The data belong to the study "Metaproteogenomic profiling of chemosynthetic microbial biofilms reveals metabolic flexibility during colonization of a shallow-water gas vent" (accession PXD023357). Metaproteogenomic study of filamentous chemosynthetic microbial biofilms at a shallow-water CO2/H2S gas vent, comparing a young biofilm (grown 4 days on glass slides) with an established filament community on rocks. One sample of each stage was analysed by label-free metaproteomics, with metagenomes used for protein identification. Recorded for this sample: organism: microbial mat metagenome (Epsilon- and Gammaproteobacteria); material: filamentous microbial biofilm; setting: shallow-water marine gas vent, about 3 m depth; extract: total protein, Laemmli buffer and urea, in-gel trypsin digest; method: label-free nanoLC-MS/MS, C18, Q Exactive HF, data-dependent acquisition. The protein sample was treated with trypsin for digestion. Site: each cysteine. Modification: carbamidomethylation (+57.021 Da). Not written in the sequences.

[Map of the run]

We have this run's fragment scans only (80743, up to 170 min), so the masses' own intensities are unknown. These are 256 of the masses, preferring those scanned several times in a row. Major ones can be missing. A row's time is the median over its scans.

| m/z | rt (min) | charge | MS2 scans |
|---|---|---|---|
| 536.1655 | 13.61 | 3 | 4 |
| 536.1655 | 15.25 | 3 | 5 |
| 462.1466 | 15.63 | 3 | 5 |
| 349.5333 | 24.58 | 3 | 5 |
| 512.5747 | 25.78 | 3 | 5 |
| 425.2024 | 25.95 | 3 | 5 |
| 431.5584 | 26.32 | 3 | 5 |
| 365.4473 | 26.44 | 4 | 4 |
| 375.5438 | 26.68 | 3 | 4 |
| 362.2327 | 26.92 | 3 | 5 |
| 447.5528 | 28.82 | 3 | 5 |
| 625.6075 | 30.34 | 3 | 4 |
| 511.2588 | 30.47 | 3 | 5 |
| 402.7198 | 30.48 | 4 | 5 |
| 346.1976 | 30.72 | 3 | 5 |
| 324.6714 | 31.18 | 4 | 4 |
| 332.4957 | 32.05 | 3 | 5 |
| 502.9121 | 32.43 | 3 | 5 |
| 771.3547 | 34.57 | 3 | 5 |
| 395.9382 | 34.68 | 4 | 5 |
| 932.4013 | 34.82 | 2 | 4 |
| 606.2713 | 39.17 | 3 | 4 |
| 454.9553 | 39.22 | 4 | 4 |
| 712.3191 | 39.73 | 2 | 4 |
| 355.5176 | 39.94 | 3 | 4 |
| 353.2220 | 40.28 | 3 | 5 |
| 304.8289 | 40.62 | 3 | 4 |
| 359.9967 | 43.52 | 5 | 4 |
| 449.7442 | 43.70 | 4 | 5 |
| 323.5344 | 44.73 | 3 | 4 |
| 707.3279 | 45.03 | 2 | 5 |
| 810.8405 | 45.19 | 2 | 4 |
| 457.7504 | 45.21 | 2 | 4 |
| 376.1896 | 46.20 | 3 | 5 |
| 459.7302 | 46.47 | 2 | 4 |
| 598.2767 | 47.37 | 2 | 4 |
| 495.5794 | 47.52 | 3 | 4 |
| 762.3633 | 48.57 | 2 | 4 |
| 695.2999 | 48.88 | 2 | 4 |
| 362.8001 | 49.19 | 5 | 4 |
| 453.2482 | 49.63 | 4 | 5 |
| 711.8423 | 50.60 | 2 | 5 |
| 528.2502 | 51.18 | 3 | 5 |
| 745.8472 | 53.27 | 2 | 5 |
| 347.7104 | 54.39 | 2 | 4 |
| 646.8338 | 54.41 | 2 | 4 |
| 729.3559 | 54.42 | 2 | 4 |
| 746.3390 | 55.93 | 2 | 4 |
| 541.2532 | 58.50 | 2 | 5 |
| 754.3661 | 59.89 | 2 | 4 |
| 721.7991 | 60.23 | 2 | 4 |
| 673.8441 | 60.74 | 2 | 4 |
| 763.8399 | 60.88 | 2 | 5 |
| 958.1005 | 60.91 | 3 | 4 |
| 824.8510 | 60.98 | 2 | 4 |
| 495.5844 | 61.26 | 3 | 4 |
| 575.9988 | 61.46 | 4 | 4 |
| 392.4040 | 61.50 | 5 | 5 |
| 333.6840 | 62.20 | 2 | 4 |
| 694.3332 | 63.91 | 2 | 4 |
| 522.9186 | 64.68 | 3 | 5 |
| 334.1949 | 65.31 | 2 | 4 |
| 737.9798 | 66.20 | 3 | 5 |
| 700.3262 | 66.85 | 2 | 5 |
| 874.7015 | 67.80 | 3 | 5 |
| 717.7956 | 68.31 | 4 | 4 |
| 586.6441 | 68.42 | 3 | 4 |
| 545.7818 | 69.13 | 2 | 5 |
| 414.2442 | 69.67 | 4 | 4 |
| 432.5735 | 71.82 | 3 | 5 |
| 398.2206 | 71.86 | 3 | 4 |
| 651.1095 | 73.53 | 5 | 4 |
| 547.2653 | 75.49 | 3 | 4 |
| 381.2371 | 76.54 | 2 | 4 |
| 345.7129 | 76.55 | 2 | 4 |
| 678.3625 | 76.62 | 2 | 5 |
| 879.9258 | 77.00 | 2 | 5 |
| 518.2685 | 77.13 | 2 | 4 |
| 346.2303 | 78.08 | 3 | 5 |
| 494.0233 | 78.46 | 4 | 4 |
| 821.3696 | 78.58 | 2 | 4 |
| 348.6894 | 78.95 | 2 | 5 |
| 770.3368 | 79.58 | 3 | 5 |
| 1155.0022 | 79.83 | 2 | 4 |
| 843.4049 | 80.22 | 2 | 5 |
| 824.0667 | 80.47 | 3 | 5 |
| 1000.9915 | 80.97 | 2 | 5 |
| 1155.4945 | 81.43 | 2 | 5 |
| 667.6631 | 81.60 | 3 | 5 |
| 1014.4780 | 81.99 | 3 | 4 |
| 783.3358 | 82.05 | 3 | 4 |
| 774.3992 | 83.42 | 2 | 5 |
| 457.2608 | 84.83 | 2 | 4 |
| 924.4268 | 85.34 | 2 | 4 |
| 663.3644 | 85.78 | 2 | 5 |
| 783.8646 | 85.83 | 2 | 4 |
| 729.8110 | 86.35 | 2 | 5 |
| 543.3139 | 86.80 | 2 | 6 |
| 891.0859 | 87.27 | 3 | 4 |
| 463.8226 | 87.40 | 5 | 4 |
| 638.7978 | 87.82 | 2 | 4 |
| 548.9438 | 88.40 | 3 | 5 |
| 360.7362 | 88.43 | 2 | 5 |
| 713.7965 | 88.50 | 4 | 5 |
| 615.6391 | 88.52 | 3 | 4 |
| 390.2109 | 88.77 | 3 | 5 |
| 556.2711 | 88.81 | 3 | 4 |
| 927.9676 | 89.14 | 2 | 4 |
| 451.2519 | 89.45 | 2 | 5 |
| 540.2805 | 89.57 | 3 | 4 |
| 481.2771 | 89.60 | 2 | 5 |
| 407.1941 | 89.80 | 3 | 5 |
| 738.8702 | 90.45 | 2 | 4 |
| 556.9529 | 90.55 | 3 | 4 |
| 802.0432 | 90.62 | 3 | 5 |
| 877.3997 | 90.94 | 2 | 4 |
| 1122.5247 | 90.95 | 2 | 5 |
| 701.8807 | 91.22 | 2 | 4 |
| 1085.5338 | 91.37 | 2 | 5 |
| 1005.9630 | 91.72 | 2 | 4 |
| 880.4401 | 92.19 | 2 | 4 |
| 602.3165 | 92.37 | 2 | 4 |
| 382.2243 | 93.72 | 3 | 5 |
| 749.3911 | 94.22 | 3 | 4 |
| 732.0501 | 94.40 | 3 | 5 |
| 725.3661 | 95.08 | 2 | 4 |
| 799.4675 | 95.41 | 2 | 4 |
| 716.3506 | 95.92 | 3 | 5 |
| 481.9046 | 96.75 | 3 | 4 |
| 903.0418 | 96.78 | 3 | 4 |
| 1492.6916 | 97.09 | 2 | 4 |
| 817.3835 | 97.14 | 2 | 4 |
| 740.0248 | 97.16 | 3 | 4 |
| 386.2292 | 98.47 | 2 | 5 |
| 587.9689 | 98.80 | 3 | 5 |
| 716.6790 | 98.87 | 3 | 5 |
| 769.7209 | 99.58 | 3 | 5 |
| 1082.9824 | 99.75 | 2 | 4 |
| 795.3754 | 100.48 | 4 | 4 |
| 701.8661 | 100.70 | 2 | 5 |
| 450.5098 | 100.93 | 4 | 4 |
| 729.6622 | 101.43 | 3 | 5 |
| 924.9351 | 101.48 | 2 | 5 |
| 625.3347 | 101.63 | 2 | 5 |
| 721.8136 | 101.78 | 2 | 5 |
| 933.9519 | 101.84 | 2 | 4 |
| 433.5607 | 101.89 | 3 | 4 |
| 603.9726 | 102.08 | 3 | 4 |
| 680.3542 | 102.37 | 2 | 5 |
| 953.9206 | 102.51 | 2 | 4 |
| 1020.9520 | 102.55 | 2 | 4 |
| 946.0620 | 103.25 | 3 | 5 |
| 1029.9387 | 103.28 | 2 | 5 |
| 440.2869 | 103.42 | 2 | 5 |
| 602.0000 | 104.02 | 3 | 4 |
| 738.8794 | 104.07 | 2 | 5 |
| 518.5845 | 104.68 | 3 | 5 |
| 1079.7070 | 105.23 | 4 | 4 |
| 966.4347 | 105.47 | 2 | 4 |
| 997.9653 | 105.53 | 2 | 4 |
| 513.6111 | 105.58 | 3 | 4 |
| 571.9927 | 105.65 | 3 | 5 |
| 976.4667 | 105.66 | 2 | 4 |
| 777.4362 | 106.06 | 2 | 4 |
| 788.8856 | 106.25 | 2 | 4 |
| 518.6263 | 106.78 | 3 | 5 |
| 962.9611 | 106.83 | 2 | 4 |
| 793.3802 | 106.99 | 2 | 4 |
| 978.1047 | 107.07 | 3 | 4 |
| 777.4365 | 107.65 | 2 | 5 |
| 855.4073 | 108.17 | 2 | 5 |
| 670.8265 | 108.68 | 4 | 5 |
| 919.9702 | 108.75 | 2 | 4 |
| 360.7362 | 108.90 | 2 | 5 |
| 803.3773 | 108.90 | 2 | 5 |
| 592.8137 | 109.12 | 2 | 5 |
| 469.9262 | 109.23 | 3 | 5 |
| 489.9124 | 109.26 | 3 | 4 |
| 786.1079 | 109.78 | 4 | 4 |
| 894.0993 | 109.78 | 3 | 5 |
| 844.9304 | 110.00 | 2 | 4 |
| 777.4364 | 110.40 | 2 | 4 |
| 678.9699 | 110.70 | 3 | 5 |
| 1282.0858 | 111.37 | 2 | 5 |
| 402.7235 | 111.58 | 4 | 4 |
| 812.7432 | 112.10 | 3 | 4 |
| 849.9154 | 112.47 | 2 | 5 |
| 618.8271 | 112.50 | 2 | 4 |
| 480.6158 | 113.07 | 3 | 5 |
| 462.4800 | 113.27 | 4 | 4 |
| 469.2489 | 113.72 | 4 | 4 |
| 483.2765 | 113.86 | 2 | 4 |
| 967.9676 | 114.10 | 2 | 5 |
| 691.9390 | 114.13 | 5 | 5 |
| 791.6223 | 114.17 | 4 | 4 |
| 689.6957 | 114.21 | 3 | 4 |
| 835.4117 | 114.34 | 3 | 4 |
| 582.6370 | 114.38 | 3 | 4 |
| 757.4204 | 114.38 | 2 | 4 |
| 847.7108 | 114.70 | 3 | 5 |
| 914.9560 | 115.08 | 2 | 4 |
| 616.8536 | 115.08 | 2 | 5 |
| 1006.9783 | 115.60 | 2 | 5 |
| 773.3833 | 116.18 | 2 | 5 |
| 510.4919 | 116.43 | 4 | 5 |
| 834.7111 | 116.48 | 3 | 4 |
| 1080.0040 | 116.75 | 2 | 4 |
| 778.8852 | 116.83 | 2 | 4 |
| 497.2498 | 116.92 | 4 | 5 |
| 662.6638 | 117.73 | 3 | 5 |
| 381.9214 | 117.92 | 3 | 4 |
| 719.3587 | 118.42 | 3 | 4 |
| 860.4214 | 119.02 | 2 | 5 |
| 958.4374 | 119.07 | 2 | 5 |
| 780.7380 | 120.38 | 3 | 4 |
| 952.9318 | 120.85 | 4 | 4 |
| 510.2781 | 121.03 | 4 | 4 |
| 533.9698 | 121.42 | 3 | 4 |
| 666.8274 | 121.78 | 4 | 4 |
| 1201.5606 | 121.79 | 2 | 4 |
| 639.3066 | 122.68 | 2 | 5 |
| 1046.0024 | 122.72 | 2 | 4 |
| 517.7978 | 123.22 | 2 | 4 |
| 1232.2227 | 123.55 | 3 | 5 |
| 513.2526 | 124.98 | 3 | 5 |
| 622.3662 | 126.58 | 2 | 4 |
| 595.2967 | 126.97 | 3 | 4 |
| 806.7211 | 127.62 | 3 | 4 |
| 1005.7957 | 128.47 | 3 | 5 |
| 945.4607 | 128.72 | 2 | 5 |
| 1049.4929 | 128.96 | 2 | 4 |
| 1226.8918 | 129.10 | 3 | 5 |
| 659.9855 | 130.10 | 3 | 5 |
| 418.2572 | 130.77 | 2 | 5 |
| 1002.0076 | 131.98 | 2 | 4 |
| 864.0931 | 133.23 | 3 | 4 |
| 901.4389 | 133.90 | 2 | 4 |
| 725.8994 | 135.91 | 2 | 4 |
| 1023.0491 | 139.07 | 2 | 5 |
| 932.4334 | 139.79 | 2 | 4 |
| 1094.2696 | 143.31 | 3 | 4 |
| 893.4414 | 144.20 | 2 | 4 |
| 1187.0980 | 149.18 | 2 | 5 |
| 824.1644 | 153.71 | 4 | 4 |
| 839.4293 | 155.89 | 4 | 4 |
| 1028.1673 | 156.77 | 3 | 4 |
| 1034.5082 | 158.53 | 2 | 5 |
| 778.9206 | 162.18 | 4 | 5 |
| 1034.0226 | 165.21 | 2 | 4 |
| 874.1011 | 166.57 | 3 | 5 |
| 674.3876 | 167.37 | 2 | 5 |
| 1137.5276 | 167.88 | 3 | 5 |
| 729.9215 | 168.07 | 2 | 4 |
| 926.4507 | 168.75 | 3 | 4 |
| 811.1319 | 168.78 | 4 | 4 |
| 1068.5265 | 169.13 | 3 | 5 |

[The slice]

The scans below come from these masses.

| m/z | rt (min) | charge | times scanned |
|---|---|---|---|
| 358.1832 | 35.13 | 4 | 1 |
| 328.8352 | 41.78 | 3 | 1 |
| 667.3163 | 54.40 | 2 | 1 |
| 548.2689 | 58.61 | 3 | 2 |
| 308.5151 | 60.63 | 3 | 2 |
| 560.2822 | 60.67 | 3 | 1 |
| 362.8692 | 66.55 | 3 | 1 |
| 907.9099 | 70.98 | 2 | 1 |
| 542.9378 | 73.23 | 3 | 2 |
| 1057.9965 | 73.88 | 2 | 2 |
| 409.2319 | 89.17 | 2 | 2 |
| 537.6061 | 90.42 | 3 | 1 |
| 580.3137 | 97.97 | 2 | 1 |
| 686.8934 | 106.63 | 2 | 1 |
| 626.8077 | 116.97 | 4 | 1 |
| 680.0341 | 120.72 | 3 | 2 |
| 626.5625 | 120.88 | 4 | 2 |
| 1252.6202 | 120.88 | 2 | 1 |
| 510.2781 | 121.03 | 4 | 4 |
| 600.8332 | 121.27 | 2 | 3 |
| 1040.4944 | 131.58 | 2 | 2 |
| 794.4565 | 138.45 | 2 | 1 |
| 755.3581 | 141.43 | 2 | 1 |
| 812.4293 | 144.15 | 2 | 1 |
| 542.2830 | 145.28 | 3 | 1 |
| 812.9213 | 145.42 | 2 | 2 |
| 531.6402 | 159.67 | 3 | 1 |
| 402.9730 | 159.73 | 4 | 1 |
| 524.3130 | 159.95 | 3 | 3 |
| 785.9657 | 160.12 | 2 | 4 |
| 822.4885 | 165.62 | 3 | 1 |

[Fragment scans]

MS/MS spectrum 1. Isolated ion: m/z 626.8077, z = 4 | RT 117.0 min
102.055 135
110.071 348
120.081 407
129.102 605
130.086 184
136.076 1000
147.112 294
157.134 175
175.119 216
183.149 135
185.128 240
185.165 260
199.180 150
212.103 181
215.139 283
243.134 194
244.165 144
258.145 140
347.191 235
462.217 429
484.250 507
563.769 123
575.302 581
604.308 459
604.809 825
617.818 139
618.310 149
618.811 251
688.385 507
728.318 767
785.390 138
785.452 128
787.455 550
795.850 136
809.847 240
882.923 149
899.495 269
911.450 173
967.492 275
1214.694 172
Annotated peaks: 147.112 y1 +K | 347.191 y3 +AE | 462.217 y4 +N[+0.9840] | 575.302 y5 +I | 688.385 y6 +I | 787.455 y7 +V | 728.318 b13++ | 809.847 b14++ +Y | 129.102 y1-H2O | 130.086 y1-NH3 | 258.145 y2-H2O | 212.103 int. PN | 102.055 Imm-E | 110.071 Imm-H | 120.081 Imm-F | 136.076 Imm-Y
Putative IDs:
  HKPSFTPNVDCGDYVVIIN[+0.9840]AEK | 0.90

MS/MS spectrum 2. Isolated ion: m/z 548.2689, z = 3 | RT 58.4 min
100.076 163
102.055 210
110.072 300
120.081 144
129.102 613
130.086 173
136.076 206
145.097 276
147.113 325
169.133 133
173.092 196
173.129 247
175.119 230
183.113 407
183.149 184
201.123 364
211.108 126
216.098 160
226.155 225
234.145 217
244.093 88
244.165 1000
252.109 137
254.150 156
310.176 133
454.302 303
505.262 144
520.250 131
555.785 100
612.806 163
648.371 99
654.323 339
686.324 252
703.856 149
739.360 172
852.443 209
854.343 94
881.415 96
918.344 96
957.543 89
Annotated peaks: 147.113 y1 +K | 244.165 y2 +P | 454.302 y4 +PL | 555.785 y10++ | 612.806 y12++ +GG | 686.324 y13++ +M[+15.9949] | 173.092 b2 +AT | 129.102 y1-H2O | 130.086 y1-NH3 | 226.155 y2-H2O | 654.323 y13-CH4SO++ | 254.150 b3-H2O | 145.097 a2 | 252.109 int. GGH | 110.072 Imm-H
Putative IDs:
  ATVM[+15.9949]GGHGDTM[+15.9949]VPLPK | 0.90

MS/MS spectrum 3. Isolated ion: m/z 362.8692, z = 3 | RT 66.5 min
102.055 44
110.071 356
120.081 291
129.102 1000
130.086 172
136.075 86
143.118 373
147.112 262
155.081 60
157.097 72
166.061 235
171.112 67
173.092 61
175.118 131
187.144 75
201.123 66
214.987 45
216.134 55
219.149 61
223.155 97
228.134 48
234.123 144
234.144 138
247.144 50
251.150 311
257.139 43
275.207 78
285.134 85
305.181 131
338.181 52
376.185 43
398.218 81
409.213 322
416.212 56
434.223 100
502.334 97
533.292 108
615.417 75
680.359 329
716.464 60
Annotated peaks: 147.112 y1 +K | 234.144 y2 +S | 305.181 y3 +A | 434.223 y4 +E | 533.292 y5 +V | 680.359 y6 +F | 409.213 y7++ +H | 157.097 b2 +GV | 130.086 y1-NH3 | 216.134 y2-H2O | 416.212 y4-H2O | 129.102 a2 | 219.149 int. FV-CO | 223.155 int. IH-CO | 247.144 int. FV | 251.150 int. IH | 257.139 int. HF-CO | 285.134 int. HF | 376.185 int. FVE | 398.218 int. IHF | 102.055 Imm-E | 110.071 Imm-H | 120.081 Imm-F
Putative IDs:
  GVIHFVEASK | 0.99

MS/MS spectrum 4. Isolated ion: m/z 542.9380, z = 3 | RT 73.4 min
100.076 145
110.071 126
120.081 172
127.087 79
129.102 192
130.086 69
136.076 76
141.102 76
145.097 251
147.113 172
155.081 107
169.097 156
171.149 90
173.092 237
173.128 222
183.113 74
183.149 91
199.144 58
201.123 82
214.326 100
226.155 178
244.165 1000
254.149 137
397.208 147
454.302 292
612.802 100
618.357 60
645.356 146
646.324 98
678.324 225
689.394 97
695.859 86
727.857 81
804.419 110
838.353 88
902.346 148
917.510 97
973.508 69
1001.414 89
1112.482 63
Against scan 2, the neutral mass is about 15.99 Da lighter. Recurring here: that scan's b2, y1, y2, y4 and y12++. Shifted by that mass, divided by the ion's charge: that scan's y13++ to 678.324.
Annotated peaks: 147.113 y1 +K | 244.165 y2 +P | 454.302 y4 +PL | 973.508 y9 | 612.802 y12++ +GGH | 678.324 y13++ +M | 727.857 y14++ +V | 173.092 b2 +AT | 129.102 y1-H2O | 130.086 y1-NH3 | 226.155 y2-H2O | 646.324 y13-CH4SO++ | 695.859 y14-CH4SO++ | 155.081 b2-H2O | 254.149 b3-H2O | 145.097 a2 | 173.128 int. TV-CO | 183.113 int. TV-H2O | 201.123 int. TV | 110.071 Imm-H
Putative IDs:
  ATVMGGHGDTM[+15.9949]VPLPK | 0.90

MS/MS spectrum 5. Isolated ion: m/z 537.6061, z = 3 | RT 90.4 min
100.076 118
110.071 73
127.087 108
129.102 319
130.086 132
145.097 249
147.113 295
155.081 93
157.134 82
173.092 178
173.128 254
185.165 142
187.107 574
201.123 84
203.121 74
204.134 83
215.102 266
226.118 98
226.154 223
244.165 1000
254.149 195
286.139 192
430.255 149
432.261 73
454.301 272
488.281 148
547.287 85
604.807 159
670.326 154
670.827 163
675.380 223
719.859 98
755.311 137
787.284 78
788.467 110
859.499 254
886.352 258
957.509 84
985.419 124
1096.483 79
Compared with scan 4, this peptide measures about 16.00 Da lighter. Shared peaks include scan 4's b2, y1, y2 and y4. Shifted by that mass, divided by the ion's charge: that scan's y9 to 957.509, y12++ to 604.807, y13++ to 670.326, y14++ to 719.859.
Annotated peaks: 147.113 y1 +K | 244.165 y2 +P | 454.301 y4 +PL | 957.509 y9 | 604.807 y12++ +GGH | 670.326 y13++ +M | 719.859 y14++ +V | 173.092 b2 +AT | 129.102 y1-H2O | 130.086 y1-NH3 | 226.154 y2-H2O | 155.081 b2-H2O | 254.149 b3-H2O | 145.097 a2 | 110.071 Imm-H | 670.827 y13++ 13C
Putative IDs:
  ATVMGGHGDTMVPLPK | 0.90

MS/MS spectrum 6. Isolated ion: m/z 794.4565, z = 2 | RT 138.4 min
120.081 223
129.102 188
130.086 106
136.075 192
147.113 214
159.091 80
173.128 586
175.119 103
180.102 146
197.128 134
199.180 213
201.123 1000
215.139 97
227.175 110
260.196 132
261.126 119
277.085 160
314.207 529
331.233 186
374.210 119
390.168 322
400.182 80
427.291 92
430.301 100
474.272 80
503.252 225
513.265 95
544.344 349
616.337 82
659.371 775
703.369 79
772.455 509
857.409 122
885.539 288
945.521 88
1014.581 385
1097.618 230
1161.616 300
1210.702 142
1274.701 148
Annotated peaks: 147.113 y1 +K | 260.196 y2 +L | 331.233 y3 +A | 430.301 y4 +V | 544.344 y5 +N | 659.371 y6 +N[+0.9840] | 772.455 y7 +I | 885.539 y8 +L | 1014.581 y9 +E | 1161.616 y10 +M[+15.9949] | 1274.701 y11 +I | 201.123 b2 +TV | 314.207 b3 +I | 427.291 b4 +I | 703.369 b6 +M[+15.9949]E | 129.102 y1-H2O | 130.086 y1-NH3 | 1097.618 y10-CH4SO | 1210.702 y11-CH4SO | 173.128 a2 | 199.180 int. II-CO | 227.175 int. II | 261.126 int. IM[+15.9949] | 277.085 int. M[+15.9949]E | 374.210 int. IIM[+15.9949] | 390.168 int. IM[+15.9949]E | 400.182 int. N[+0.9840]NVA | 503.252 int. IIM[+15.9949]E
Putative IDs:
  TVIIM[+15.9949]ELIN[+0.9840]NVALK | 0.95

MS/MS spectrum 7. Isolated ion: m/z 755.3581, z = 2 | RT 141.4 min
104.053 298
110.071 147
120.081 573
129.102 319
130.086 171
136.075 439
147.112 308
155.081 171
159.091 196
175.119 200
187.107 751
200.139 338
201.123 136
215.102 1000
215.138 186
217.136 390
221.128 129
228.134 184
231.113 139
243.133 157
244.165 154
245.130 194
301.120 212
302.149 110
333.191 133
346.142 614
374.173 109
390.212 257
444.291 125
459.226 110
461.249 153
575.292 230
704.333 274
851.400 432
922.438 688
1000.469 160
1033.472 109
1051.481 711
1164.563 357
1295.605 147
Annotated peaks: no ion series assigned
Putative IDs: no reliable match

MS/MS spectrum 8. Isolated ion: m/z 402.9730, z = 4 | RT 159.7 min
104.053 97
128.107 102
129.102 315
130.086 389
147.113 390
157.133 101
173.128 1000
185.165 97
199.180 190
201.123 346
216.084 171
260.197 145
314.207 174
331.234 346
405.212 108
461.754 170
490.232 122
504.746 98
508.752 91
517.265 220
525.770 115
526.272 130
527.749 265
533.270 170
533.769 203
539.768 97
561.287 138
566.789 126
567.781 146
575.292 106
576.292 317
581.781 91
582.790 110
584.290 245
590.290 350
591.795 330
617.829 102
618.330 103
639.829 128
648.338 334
Annotated peaks: no ion series assigned
Putative IDs: unidentified

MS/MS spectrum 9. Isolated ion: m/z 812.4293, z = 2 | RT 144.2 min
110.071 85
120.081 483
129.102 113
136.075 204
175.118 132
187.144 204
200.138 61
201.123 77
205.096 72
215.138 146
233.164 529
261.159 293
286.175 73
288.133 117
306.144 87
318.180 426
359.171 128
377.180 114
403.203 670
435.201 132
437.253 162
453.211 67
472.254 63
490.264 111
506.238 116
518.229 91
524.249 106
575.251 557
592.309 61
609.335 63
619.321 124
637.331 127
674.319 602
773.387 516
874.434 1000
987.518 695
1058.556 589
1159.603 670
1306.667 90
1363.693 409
Annotated peaks: 175.118 y1 +R | 403.203 y4 +GNG | 518.229 y5 +D | 575.251 y6 +G | 674.319 y7 +V | 773.387 y8 +V | 874.434 y9 +T | 987.518 y10 +L | 1058.556 y11 +A | 1159.603 y12 +T | 1306.667 y13 +F | 1363.693 y14 +G | 261.159 b2 +IF | 318.180 b3 +G | 637.331 b6 +FTA | 619.321 b6-H2O | 233.164 a2 | 609.335 a6 | 187.144 int. LT-CO | 201.123 int. TV | 205.096 int. FG | 215.138 int. LT | 286.175 int. TAL | 288.133 int. GFT-H2O | 306.144 int. GFT | 377.180 int. GFTA | 453.211 int. FGFT | 120.081 Imm-F
Putative IDs:
  IFGFTALTVVGDGNGR | 0.99

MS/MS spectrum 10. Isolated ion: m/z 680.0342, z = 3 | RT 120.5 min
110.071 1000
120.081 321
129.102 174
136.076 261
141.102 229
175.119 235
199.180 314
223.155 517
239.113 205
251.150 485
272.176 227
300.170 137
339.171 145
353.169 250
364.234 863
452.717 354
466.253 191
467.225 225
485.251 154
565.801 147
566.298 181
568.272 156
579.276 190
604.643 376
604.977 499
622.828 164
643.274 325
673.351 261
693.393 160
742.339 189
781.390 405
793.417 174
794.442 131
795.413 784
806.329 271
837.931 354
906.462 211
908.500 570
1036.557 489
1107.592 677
Annotated peaks: 794.442 y8 | 1036.557 y10 +EI | 1107.592 y11 +A | 353.169 b6++ | 466.253 b8++ +IL | 566.298 b10++ +AE | 622.828 b11++ +I | 129.102 y1-H2O | 120.081 Imm-F
Putative IDs:
  KPKEPSILAEISGIVSFGK with a calcium ion in place of two protons (+37.947 Da) (unlocalised) | 0.40

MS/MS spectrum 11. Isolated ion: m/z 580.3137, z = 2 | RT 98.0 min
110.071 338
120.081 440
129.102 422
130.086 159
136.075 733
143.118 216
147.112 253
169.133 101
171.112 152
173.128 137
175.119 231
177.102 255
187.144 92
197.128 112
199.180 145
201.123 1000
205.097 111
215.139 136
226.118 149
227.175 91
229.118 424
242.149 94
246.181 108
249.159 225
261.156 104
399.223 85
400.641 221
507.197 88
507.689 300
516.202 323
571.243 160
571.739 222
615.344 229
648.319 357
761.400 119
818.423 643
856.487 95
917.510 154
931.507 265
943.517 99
Annotated peaks: 147.112 y1 +K | 246.181 y2 +V | 648.319 y6 | 761.400 y7 +L | 818.423 y8 +G | 931.507 y9 +I | 229.118 b2 +DI | 399.223 b4 +IG | 129.102 y1-H2O | 130.086 y1-NH3 | 201.123 a2
Putative IDs:
  DIIGLGSEEVK | 0.99

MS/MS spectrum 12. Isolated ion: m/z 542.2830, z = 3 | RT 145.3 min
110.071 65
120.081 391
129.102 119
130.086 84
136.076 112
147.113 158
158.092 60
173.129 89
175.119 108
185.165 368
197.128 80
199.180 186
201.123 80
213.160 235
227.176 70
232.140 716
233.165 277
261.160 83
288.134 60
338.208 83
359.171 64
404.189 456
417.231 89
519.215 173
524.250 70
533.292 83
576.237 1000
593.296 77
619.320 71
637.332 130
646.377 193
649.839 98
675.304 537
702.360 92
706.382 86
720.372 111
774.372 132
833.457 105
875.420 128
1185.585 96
Compared with scan 9, this peptide measures about 0.98 Da heavier. Recurring here: scan 9's b2, b6 and y1. Shifted by that mass: that scan's y4 to 404.189, y5 to 519.215, y6 to 576.237, y7 to 675.304, y8 to 774.372.
Annotated peaks: 175.119 y1 +R | 232.140 y2 +G | 404.189 y4 +GN[+0.9840] | 519.215 y5 +D | 576.237 y6 +G | 675.304 y7 +V | 774.372 y8 +V | 875.420 y9 +T | 261.160 b2 +IF | 637.332 b6 | 158.092 y1-NH3 | 619.320 b6-H2O | 833.457 b8-H2O | 233.165 a2 | 173.129 int. TV-CO | 201.123 int. TV | 120.081 Imm-F
Putative IDs:
  IFGFTALTVVGDGN[+0.9840]GR | 0.99

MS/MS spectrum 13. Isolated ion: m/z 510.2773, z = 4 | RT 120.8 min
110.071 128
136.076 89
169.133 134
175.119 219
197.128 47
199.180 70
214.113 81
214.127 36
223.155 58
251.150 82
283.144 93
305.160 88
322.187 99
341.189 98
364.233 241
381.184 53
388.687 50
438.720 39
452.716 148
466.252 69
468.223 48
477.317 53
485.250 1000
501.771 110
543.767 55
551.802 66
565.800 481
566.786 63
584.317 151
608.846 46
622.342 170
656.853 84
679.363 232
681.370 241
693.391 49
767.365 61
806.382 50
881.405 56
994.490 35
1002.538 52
Annotated peaks: no ion series assigned
Putative IDs: unknown

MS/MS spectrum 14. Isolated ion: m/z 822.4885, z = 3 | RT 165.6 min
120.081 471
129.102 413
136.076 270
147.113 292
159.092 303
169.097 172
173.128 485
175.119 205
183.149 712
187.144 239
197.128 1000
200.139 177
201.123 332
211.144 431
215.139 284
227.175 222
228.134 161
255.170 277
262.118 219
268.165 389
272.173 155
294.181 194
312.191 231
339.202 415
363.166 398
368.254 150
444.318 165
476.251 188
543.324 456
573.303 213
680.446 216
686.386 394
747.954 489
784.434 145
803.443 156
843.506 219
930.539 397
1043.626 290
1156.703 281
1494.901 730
Annotated peaks: 147.113 y1 +K | 187.144 y3++ +LI | 444.318 y4 +A | 680.446 y6 +HV | 843.506 y7 +Y | 930.539 y8 +S | 1043.626 y9 +L | 1156.703 y10 +L | 1494.901 y13 +PLQ | 747.954 y13++ | 215.139 b2 +IT | 129.102 y1-H2O | 197.128 b2-H2O | 268.165 b3-H2O | 169.097 int. AP | 173.128 int. LS-CO | 183.149 int. PI-CO | 200.139 int. NI-CO | 201.123 int. LS | 211.144 int. PI | 227.175 int. LL | 228.134 int. NI | 262.118 int. FN | 294.181 int. PIT-H2O | 312.191 int. PIT | 339.202 int. PLQ | 363.166 int. TFN | 476.251 int. ITFN | 573.303 int. PITFN | 686.386 int. PITFNI | 120.081 Imm-F | 136.076 Imm-Y
Putative IDs:
  ITAPITFNIPLQLLSYHVALIK | 0.90

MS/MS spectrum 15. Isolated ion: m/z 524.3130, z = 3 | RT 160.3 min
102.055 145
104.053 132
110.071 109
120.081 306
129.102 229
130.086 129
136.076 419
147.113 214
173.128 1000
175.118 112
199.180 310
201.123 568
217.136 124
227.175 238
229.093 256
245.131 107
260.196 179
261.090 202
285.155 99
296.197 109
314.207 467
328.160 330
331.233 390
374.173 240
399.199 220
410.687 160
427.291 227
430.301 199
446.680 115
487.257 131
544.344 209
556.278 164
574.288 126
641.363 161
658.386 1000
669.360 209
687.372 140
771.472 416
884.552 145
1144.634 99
Against scan 6, the neutral mass is about 16.98 Da lighter. Recurring here: that scan's b2, b3, b4, y1, y2, y3, y4 and y5. Moved by the same mass: that scan's y10 to 1144.634.
Annotated peaks: 147.113 y1 +K | 260.196 y2 +L | 331.233 y3 +A | 430.301 y4 +V | 544.344 y5 +N | 658.386 y6 +N | 771.472 y7 +I | 884.552 y8 +L | 1144.634 y10 +ME | 201.123 b2 +TV | 314.207 b3 +I | 427.291 b4 +I | 687.372 b6 +ME | 129.102 y1-H2O | 130.086 y1-NH3 | 641.363 y6-NH3 | 296.197 b3-H2O | 669.360 b6-H2O | 173.128 a2 | 199.180 int. II-CO | 217.136 int. IM-CO | 227.175 int. II | 229.093 int. NN | 245.131 int. IM | 261.090 int. ME | 285.155 int. NVA | 328.160 int. NNV | 374.173 int. IME | 399.199 int. NNVA | 487.257 int. IIME | 102.055 Imm-E | 104.053 Imm-M
Putative IDs:
  TVIIMELINNVALK | 0.99

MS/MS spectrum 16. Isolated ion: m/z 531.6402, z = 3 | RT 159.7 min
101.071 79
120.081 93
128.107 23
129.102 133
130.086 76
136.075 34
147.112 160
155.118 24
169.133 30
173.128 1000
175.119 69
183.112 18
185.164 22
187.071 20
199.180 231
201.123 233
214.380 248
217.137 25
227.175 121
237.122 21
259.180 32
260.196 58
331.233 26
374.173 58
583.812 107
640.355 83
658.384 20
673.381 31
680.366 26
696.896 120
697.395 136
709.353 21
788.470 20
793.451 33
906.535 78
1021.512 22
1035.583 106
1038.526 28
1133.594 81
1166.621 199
Compared with scan 15, the neutral mass is about 21.98 Da heavier. The peaks in common include scan 15's b2, y1, y2, y3 and y6. Moved by the same mass: that scan's b6 to 709.353, y10 to 1166.621.
Annotated peaks: 147.112 y1 +K | 260.196 y2 +L | 331.233 y3 +A | 658.384 y6 +NNV | 1035.583 y9 +E[+21.9819]LI | 1166.621 y10 +M | 583.812 y10++ | 640.355 y11++ +I | 696.896 y12++ +I | 201.123 b2 +TV | 709.353 b6 | 129.102 y1-H2O | 130.086 y1-NH3 | 183.112 b2-H2O | 173.128 a2 | 199.180 int. II-CO | 227.175 int. II | 697.395 y12++ 13C
Putative IDs:
  TVIIMELINNVALK and a sodium ion in place of a proton (+21.982 Da), position not fixed by the fragments | 0.90

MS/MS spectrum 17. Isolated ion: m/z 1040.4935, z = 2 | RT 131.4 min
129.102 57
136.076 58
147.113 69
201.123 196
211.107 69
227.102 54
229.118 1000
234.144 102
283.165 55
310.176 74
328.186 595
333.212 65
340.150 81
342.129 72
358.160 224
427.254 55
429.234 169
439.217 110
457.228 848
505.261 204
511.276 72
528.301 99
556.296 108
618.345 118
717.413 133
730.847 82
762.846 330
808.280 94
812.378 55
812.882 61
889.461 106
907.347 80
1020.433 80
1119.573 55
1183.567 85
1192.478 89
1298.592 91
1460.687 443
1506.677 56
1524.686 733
Annotated peaks: 147.113 y1 +K | 234.144 y2 +S | 333.212 y3 +V | 505.261 y5 +GD | 618.345 y6 +I | 717.413 y7 +V | 889.461 y9 +GD | 1183.567 y11 +YM | 1298.592 y12 +D | 1524.686 y14 +PE | 762.846 y14++ | 812.378 y15++ +V | 229.118 b2 +VE | 328.186 b3 +V | 457.228 b4 +E | 556.296 b5 +V | 129.102 y1-H2O | 1506.677 y14-H2O | 211.107 b2-H2O | 310.176 b3-H2O | 439.217 b4-H2O | 201.123 a2 | 429.234 a4 | 528.301 a5 | 227.102 int. PE | 340.150 int. EVE-H2O | 342.129 int. PED | 358.160 int. EVE | 136.076 Imm-Y | 812.882 y15++ 13C
Putative IDs:
  VEVEVPEDYMGDVIGDVSK | 0.99

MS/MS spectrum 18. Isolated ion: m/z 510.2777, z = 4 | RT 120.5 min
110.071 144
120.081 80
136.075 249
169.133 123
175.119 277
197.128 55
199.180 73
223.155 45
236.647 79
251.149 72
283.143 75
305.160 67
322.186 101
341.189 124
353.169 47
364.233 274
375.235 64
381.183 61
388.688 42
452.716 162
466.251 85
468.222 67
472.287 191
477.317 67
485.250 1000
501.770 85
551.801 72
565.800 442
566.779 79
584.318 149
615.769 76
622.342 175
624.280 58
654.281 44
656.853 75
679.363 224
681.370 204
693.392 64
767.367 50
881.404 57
Annotated peaks: no ion series assigned
Putative IDs: no peptide assigned

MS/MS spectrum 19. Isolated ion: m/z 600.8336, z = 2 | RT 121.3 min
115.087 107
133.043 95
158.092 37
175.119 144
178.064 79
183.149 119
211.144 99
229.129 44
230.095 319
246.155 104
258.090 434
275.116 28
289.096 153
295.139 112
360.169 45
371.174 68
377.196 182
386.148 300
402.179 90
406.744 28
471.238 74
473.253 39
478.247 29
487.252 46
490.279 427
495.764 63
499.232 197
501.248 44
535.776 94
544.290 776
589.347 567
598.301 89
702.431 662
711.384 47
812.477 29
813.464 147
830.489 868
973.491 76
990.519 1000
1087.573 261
Annotated peaks: 175.119 y1 +R | 246.155 y2 +A | 377.196 y3 +M | 490.279 y4 +L | 589.347 y5 +V | 702.431 y6 +L | 830.489 y7 +Q | 990.519 y8 +C | 495.764 y8++ | 1087.573 y9 +P | 544.290 y9++ | 211.144 b2 +IP | 371.174 b3 +C | 499.232 b4 +Q | 711.384 b6 +LV | 158.092 y1-NH3 | 229.129 y2-NH3 | 360.169 y3-NH3 | 473.253 y4-NH3 | 813.464 y7-NH3 | 973.491 y8-NH3 | 487.252 y8-NH3++ | 535.776 y9-NH3++ | 183.149 a2 | 471.238 a4 | 230.095 int. PC-CO | 258.090 int. PC | 289.096 int. CQ | 386.148 int. PCQ | 402.179 int. CQL | 501.248 int. CQLV | 598.301 int. PCQLV | 133.043 Imm-C(cam)
Putative IDs:
  IPCQLVLMAR | 0.99

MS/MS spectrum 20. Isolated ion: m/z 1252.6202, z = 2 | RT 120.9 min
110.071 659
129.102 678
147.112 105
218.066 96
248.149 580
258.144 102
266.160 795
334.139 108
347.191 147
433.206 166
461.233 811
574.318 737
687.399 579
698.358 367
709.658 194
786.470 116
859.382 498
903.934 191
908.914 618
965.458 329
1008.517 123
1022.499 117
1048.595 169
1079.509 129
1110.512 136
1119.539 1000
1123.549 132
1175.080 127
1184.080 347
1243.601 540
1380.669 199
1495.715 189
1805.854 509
Annotated peaks: 147.112 y1 +K | 347.191 y3 +AE | 461.233 y4 +N | 574.318 y5 +I | 687.399 y6 +I | 786.470 y7 +V | 1048.595 y9 +YV | 1380.669 y12 +CGD | 1495.715 y13 +D | 1805.854 y16 +PNV | 1119.539 y20++ | 266.160 b2 +HK | 698.358 b6 | 1008.517 b9 +PNV | 1123.549 b10 +D | 859.382 b15++ | 908.914 b16++ +V | 965.458 b17++ +I | 129.102 y1-H2O | 258.144 y2-H2O | 1175.080 y21-NH3++ | 248.149 b2-H2O | 1243.601 precursor-NH3++ | 433.206 int. PSFT | 110.071 Imm-H
Putative IDs:
  HKPSFTPNVDCGDYVVIINAEK picked at isotope +1 | 0.99

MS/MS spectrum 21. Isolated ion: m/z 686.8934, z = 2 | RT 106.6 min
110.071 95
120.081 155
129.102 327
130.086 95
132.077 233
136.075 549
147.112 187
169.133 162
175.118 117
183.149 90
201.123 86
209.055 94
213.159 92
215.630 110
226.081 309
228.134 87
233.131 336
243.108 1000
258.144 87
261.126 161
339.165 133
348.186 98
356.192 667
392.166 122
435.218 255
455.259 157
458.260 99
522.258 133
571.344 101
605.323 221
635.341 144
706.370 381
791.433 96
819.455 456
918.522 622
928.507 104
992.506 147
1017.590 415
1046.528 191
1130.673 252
Annotated peaks: 147.112 y1 +K | 348.186 y4 +GSG | 435.218 y5 +S | 605.323 y7 +GI | 706.370 y8 +T | 819.455 y9 +I | 918.522 y10 +V | 1017.590 y11 +V | 1130.673 y12 +L | 243.108 b2 +NQ | 356.192 b3 +L | 455.259 b4 +V | 129.102 y1-H2O | 130.086 y1-NH3 | 226.081 b2-NH3 | 339.165 b3-NH3 | 201.123 int. IS | 213.159 int. LV | 258.144 int. GIS
Putative IDs:
  NQLVVITGISGSGK | 0.99

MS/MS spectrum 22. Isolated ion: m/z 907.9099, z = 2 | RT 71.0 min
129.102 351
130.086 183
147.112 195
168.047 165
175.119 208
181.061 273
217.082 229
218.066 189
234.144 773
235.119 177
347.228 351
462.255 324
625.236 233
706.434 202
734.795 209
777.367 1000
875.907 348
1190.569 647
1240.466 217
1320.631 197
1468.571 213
Annotated peaks: no ion series assigned
Putative IDs: unassigned

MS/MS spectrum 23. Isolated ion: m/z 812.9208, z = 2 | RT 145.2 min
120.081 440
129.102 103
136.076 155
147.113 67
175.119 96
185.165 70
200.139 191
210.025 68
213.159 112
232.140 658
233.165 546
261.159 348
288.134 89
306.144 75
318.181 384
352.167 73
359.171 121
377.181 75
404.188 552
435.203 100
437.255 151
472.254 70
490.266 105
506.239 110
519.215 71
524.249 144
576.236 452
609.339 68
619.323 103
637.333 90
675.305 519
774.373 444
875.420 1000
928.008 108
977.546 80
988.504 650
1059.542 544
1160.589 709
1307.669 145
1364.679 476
The same neutral mass as scan 12, in a different charge state and at about the same time. Recurring here: scan 12's y1, y2, y4, y5, y6, y7, y8 and y9.
Annotated peaks: 175.119 y1 +R | 232.140 y2 +G | 404.188 y4 +GN[+0.9840] | 519.215 y5 +D | 576.236 y6 +G | 675.305 y7 +V | 774.373 y8 +V | 875.420 y9 +T | 988.504 y10 +L | 1059.542 y11 +A | 1160.589 y12 +T | 1364.679 y14 +GF | 261.159 b2 +IF | 318.181 b3 +G | 637.333 b6 +FTA | 619.323 b6-H2O | 233.165 a2 | 609.339 a6 | 288.134 int. GFT-H2O | 306.144 int. GFT | 352.167 int. FGF | 377.181 int. GFTA | 120.081 Imm-F
Putative IDs:
  IFGFTALTVVGDGN[+0.9840]GR | 0.99

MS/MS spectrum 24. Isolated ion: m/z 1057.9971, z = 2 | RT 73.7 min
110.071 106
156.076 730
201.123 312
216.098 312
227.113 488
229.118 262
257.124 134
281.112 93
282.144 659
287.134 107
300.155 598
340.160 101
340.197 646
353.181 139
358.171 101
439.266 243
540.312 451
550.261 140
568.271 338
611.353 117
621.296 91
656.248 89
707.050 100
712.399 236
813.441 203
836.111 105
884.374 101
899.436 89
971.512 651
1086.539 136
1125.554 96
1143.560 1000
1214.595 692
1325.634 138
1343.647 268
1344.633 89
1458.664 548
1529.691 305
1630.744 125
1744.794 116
Annotated peaks: 156.076 y1 +H | 227.113 y2 +A | 340.197 y3 +L | 439.266 y4 +V | 540.312 y5 +T | 611.353 y6 +A | 712.399 y7 +T | 813.441 y8 +T | 971.512 y10 +GT | 1086.539 y11 +D | 1143.560 y12 +G | 1214.595 y13 +A | 1343.647 y14 +E | 1458.664 y15 +D | 1529.691 y16 +A | 1630.744 y17 +T | 1744.794 y18 +N | 229.118 b2 +EV | 300.155 b3 +A | 1125.554 y12-H2O | 1325.634 y14-H2O | 282.144 b3-H2O | 353.181 b4-H2O | 568.271 b6-H2O | 201.123 a2 | 216.098 int. NT | 257.124 int. AAN | 287.134 int. ANT | 358.171 int. AANT | 110.071 Imm-H
Putative IDs:
  EVAANTADEAGDGTTTATVLAH | 0.99

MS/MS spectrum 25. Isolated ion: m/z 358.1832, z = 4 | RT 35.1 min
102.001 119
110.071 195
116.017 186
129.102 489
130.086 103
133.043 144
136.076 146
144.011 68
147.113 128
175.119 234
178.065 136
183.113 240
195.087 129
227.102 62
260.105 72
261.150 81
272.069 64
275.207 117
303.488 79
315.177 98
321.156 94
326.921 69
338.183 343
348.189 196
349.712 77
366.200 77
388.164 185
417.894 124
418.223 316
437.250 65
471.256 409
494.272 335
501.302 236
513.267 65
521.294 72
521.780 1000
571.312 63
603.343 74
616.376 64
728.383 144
Annotated peaks: 175.119 y1 +R | 338.183 y2 +Y | 437.250 y3 +V | 494.272 y4 +G | 728.383 y6 +PH | 471.256 y8++ +GR | 521.780 y9++ +T | 348.189 y9+++ | 388.164 b3 +CNL | 321.156 y2-NH3 | 513.267 y9-NH3++ | 133.043 a1 | 195.087 int. HG | 315.177 int. TGR | 110.071 Imm-H | 136.076 Imm-Y
Putative IDs:
  CNLTGRPHGVYR | 0.99

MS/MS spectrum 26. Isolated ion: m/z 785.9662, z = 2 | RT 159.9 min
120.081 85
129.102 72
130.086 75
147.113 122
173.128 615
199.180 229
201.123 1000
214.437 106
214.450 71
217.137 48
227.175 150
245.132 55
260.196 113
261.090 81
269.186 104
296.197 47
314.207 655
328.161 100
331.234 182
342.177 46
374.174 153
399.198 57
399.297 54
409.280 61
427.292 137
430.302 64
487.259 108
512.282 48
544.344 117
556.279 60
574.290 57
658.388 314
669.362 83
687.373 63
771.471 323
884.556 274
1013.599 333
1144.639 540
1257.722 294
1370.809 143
The same neutral mass as scan 15, at another charge and at about the same time. Recurring here: that scan's y2, y3, y4, y5, y6, y7, y8 and y10.
Annotated peaks: 147.113 y1 +K | 260.196 y2 +L | 331.234 y3 +A | 430.302 y4 +V | 544.344 y5 +N | 658.388 y6 +N | 771.471 y7 +I | 884.556 y8 +L | 1013.599 y9 +E | 1144.639 y10 +M | 1257.722 y11 +I | 1370.809 y12 +I | 201.123 b2 +TV | 314.207 b3 +I | 427.292 b4 +I | 687.373 b6 +ME | 129.102 y1-H2O | 130.086 y1-NH3 | 296.197 b3-H2O | 409.280 b4-H2O | 669.362 b6-H2O | 173.128 a2 | 399.297 a4 | 199.180 int. II-CO | 217.137 int. IM-CO | 227.175 int. II | 245.132 int. IM | 261.090 int. ME | 328.161 int. NNV | 342.177 int. INN | 374.174 int. IME | 399.198 int. NNVA | 487.259 int. IIME
Putative IDs:
  TVIIMELINNVALK | 0.99

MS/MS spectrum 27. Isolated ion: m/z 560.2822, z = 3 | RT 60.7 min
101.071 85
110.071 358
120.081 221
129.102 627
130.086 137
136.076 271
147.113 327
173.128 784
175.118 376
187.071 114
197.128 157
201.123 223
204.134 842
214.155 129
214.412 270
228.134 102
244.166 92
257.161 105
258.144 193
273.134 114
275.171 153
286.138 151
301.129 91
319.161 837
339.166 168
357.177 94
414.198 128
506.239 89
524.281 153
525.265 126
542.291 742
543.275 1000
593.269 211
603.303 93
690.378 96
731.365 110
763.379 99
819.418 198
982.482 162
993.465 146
Annotated peaks: 147.113 y1 +K | 506.239 y5 | 593.269 y6 +S | 763.379 y8 +GI | 993.465 y10 +TE | 201.123 b2 +SL | 129.102 y1-H2O | 130.086 y1-NH3 | 173.128 a2
Putative IDs:
  SLEEVKTEGISGGNMK | 0.90

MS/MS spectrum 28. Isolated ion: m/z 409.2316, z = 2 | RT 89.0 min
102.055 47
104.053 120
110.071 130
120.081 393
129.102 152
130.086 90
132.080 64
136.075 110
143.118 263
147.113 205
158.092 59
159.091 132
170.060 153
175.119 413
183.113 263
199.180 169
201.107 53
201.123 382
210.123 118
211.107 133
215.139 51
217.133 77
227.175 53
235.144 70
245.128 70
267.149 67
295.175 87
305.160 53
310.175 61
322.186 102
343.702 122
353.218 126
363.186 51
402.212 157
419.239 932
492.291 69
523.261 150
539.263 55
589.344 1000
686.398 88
Annotated peaks: no ion series assigned
Putative IDs: not identified

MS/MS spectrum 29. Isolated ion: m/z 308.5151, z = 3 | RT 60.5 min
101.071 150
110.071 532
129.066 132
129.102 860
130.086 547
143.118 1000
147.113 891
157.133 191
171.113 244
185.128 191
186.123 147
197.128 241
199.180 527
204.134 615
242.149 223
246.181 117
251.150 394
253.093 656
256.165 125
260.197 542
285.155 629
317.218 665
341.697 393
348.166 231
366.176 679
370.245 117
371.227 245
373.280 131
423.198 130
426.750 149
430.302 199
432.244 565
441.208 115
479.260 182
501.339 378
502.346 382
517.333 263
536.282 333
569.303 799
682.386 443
Annotated peaks: 147.113 y1 +K | 204.134 y2 +G | 317.218 y3 +I | 432.244 y4 +D | 569.303 y5 +H | 285.155 y5++ | 682.386 y6 +L | 341.697 y6++ | 426.750 y8++ +GL | 129.066 b2 +AG | 242.149 b3 +L | 129.102 y1-H2O | 130.086 y1-NH3 | 186.123 y2-H2O | 101.071 a2 | 143.118 int. GL-CO | 171.113 int. GL | 251.150 int. LH | 253.093 int. HD | 366.176 int. LHD | 423.198 int. HDIG | 479.260 int. LLHD | 110.071 Imm-H
Putative IDs:
  AGLLHDIGK | 0.98

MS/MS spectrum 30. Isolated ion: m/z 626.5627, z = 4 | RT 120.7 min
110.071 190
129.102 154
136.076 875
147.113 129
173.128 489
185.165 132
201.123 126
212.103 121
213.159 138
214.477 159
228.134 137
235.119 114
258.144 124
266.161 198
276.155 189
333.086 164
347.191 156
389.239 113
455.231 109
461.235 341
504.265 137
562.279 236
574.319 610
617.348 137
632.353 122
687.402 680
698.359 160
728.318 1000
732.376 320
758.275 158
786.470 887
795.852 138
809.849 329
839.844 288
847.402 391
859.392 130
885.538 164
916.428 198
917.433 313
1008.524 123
Against scan 1, the neutral mass is about 0.98 Da lighter. The peaks in common include scan 1's b13++, b14++, y1 and y3. Moved by the same mass: scan 1's y4 to 461.235, y5 to 574.319, y6 to 687.402, y7 to 786.470.
Annotated peaks: 147.113 y1 +K | 276.155 y2 +E | 347.191 y3 +A | 461.235 y4 +N | 574.319 y5 +I | 687.402 y6 +I | 786.470 y7 +V | 885.538 y8 +V | 266.161 b2 +HK | 698.359 b6 | 455.231 b8++ +PN | 1008.524 b9 +V | 562.279 b10++ +D | 728.318 b13++ +CGD | 809.849 b14++ +Y | 859.392 b15++ +V | 129.102 y1-H2O | 258.144 y2-H2O | 185.165 int. VI-CO | 212.103 int. PN | 213.159 int. VI | 228.134 int. IN | 333.086 int. DCG | 110.071 Imm-H | 136.076 Imm-Y
Putative IDs:
  HKPSFTPNVDCGDYVVIINAEK | 0.99

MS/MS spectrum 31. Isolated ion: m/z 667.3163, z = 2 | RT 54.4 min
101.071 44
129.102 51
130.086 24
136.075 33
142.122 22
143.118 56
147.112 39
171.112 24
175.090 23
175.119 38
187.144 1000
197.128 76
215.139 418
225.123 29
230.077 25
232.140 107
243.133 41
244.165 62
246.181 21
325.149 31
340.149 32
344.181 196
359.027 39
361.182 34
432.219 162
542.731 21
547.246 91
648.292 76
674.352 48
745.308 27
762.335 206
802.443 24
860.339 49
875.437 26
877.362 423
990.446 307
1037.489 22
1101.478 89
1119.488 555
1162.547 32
Annotated peaks: 175.119 y1 +R | 232.140 y2 +G | 361.182 y3 +E | 432.219 y4 +A | 547.246 y5 +D | 648.292 y6 +T | 762.335 y7 +N | 877.362 y8 +D | 990.446 y9 +I | 1119.488 y10 +E | 215.139 b2 +TI | 344.181 b3 +E | 745.308 y7-NH3 | 860.339 y8-NH3 | 1101.478 y10-H2O | 197.128 b2-H2O | 187.144 a2 | 225.123 int. IE-H2O | 230.077 int. DN | 243.133 int. IE
Putative IDs:
  TIEIDNTDAEGR | 0.99

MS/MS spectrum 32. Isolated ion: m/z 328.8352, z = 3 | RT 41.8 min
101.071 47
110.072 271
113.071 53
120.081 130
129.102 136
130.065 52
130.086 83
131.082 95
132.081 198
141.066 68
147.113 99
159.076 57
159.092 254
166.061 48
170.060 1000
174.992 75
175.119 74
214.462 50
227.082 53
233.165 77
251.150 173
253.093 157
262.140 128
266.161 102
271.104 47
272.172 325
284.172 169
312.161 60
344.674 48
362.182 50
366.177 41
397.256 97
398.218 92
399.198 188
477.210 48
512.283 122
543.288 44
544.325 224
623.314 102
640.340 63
Annotated peaks: 147.113 y1 +K | 262.140 y2 +D | 399.198 y3 +H | 512.283 y4 +L | 640.340 y5 +Q | 362.182 b6++ | 129.102 y1-H2O | 130.086 y1-NH3 | 623.314 y5-NH3 | 312.161 y5-NH3++ | 366.177 int. LHD | 101.071 Imm-Q | 110.072 Imm-H | 159.092 Imm-W
Putative IDs:
  WGTQLHDK | 0.99

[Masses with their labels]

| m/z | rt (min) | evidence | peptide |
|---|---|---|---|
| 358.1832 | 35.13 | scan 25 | CNLTGRPHGVYR |
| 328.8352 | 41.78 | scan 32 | WGTQLHDK |
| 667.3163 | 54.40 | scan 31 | TIEIDNTDAEGR |
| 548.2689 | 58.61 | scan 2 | ATVM[+15.9949]GGHGDTM[+15.9949]VPLPK |
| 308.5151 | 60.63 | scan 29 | AGLLHDIGK |
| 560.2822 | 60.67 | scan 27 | SLEEVKTEGISGGNMK |
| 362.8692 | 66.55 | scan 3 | GVIHFVEASK |
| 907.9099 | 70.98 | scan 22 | no label |
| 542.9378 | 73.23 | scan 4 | ATVMGGHGDTM[+15.9949]VPLPK |
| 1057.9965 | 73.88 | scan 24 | EVAANTADEAGDGTTTATVLAH |
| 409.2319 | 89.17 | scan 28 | no label |
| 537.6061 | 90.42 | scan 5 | ATVMGGHGDTMVPLPK |
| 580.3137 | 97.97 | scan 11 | DIIGLGSEEVK |
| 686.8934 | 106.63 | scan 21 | NQLVVITGISGSGK |
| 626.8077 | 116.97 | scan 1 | HKPSFTPNVDCGDYVVIIN[+0.9840]AEK |
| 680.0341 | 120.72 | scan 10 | KPKEPSILAEISGIVSFGK plus a calcium ion in place of two protons (+37.947 Da), site not determined (only a guess) |
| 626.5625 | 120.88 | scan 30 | HKPSFTPNVDCGDYVVIINAEK |
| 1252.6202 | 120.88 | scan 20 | HKPSFTPNVDCGDYVVIINAEK picked at isotope +1 |
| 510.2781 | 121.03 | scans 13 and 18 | no label |
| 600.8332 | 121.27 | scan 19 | IPCQLVLMAR |
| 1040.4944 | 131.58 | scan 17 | VEVEVPEDYMGDVIGDVSK |
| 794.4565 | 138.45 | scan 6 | TVIIM[+15.9949]ELIN[+0.9840]NVALK |
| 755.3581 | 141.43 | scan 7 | no label |
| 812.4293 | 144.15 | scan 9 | IFGFTALTVVGDGNGR |
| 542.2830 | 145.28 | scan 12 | IFGFTALTVVGDGN[+0.9840]GR |
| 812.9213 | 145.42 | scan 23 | IFGFTALTVVGDGN[+0.9840]GR |
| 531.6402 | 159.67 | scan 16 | TVIIMELINNVALK + a sodium ion in place of a proton (+21.982 Da) (site open) |
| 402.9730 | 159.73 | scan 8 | no label |
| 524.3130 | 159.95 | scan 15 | TVIIMELINNVALK |
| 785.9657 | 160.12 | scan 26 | TVIIMELINNVALK |
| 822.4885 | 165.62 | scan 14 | ITAPITFNIPLQLLSYHVALIK |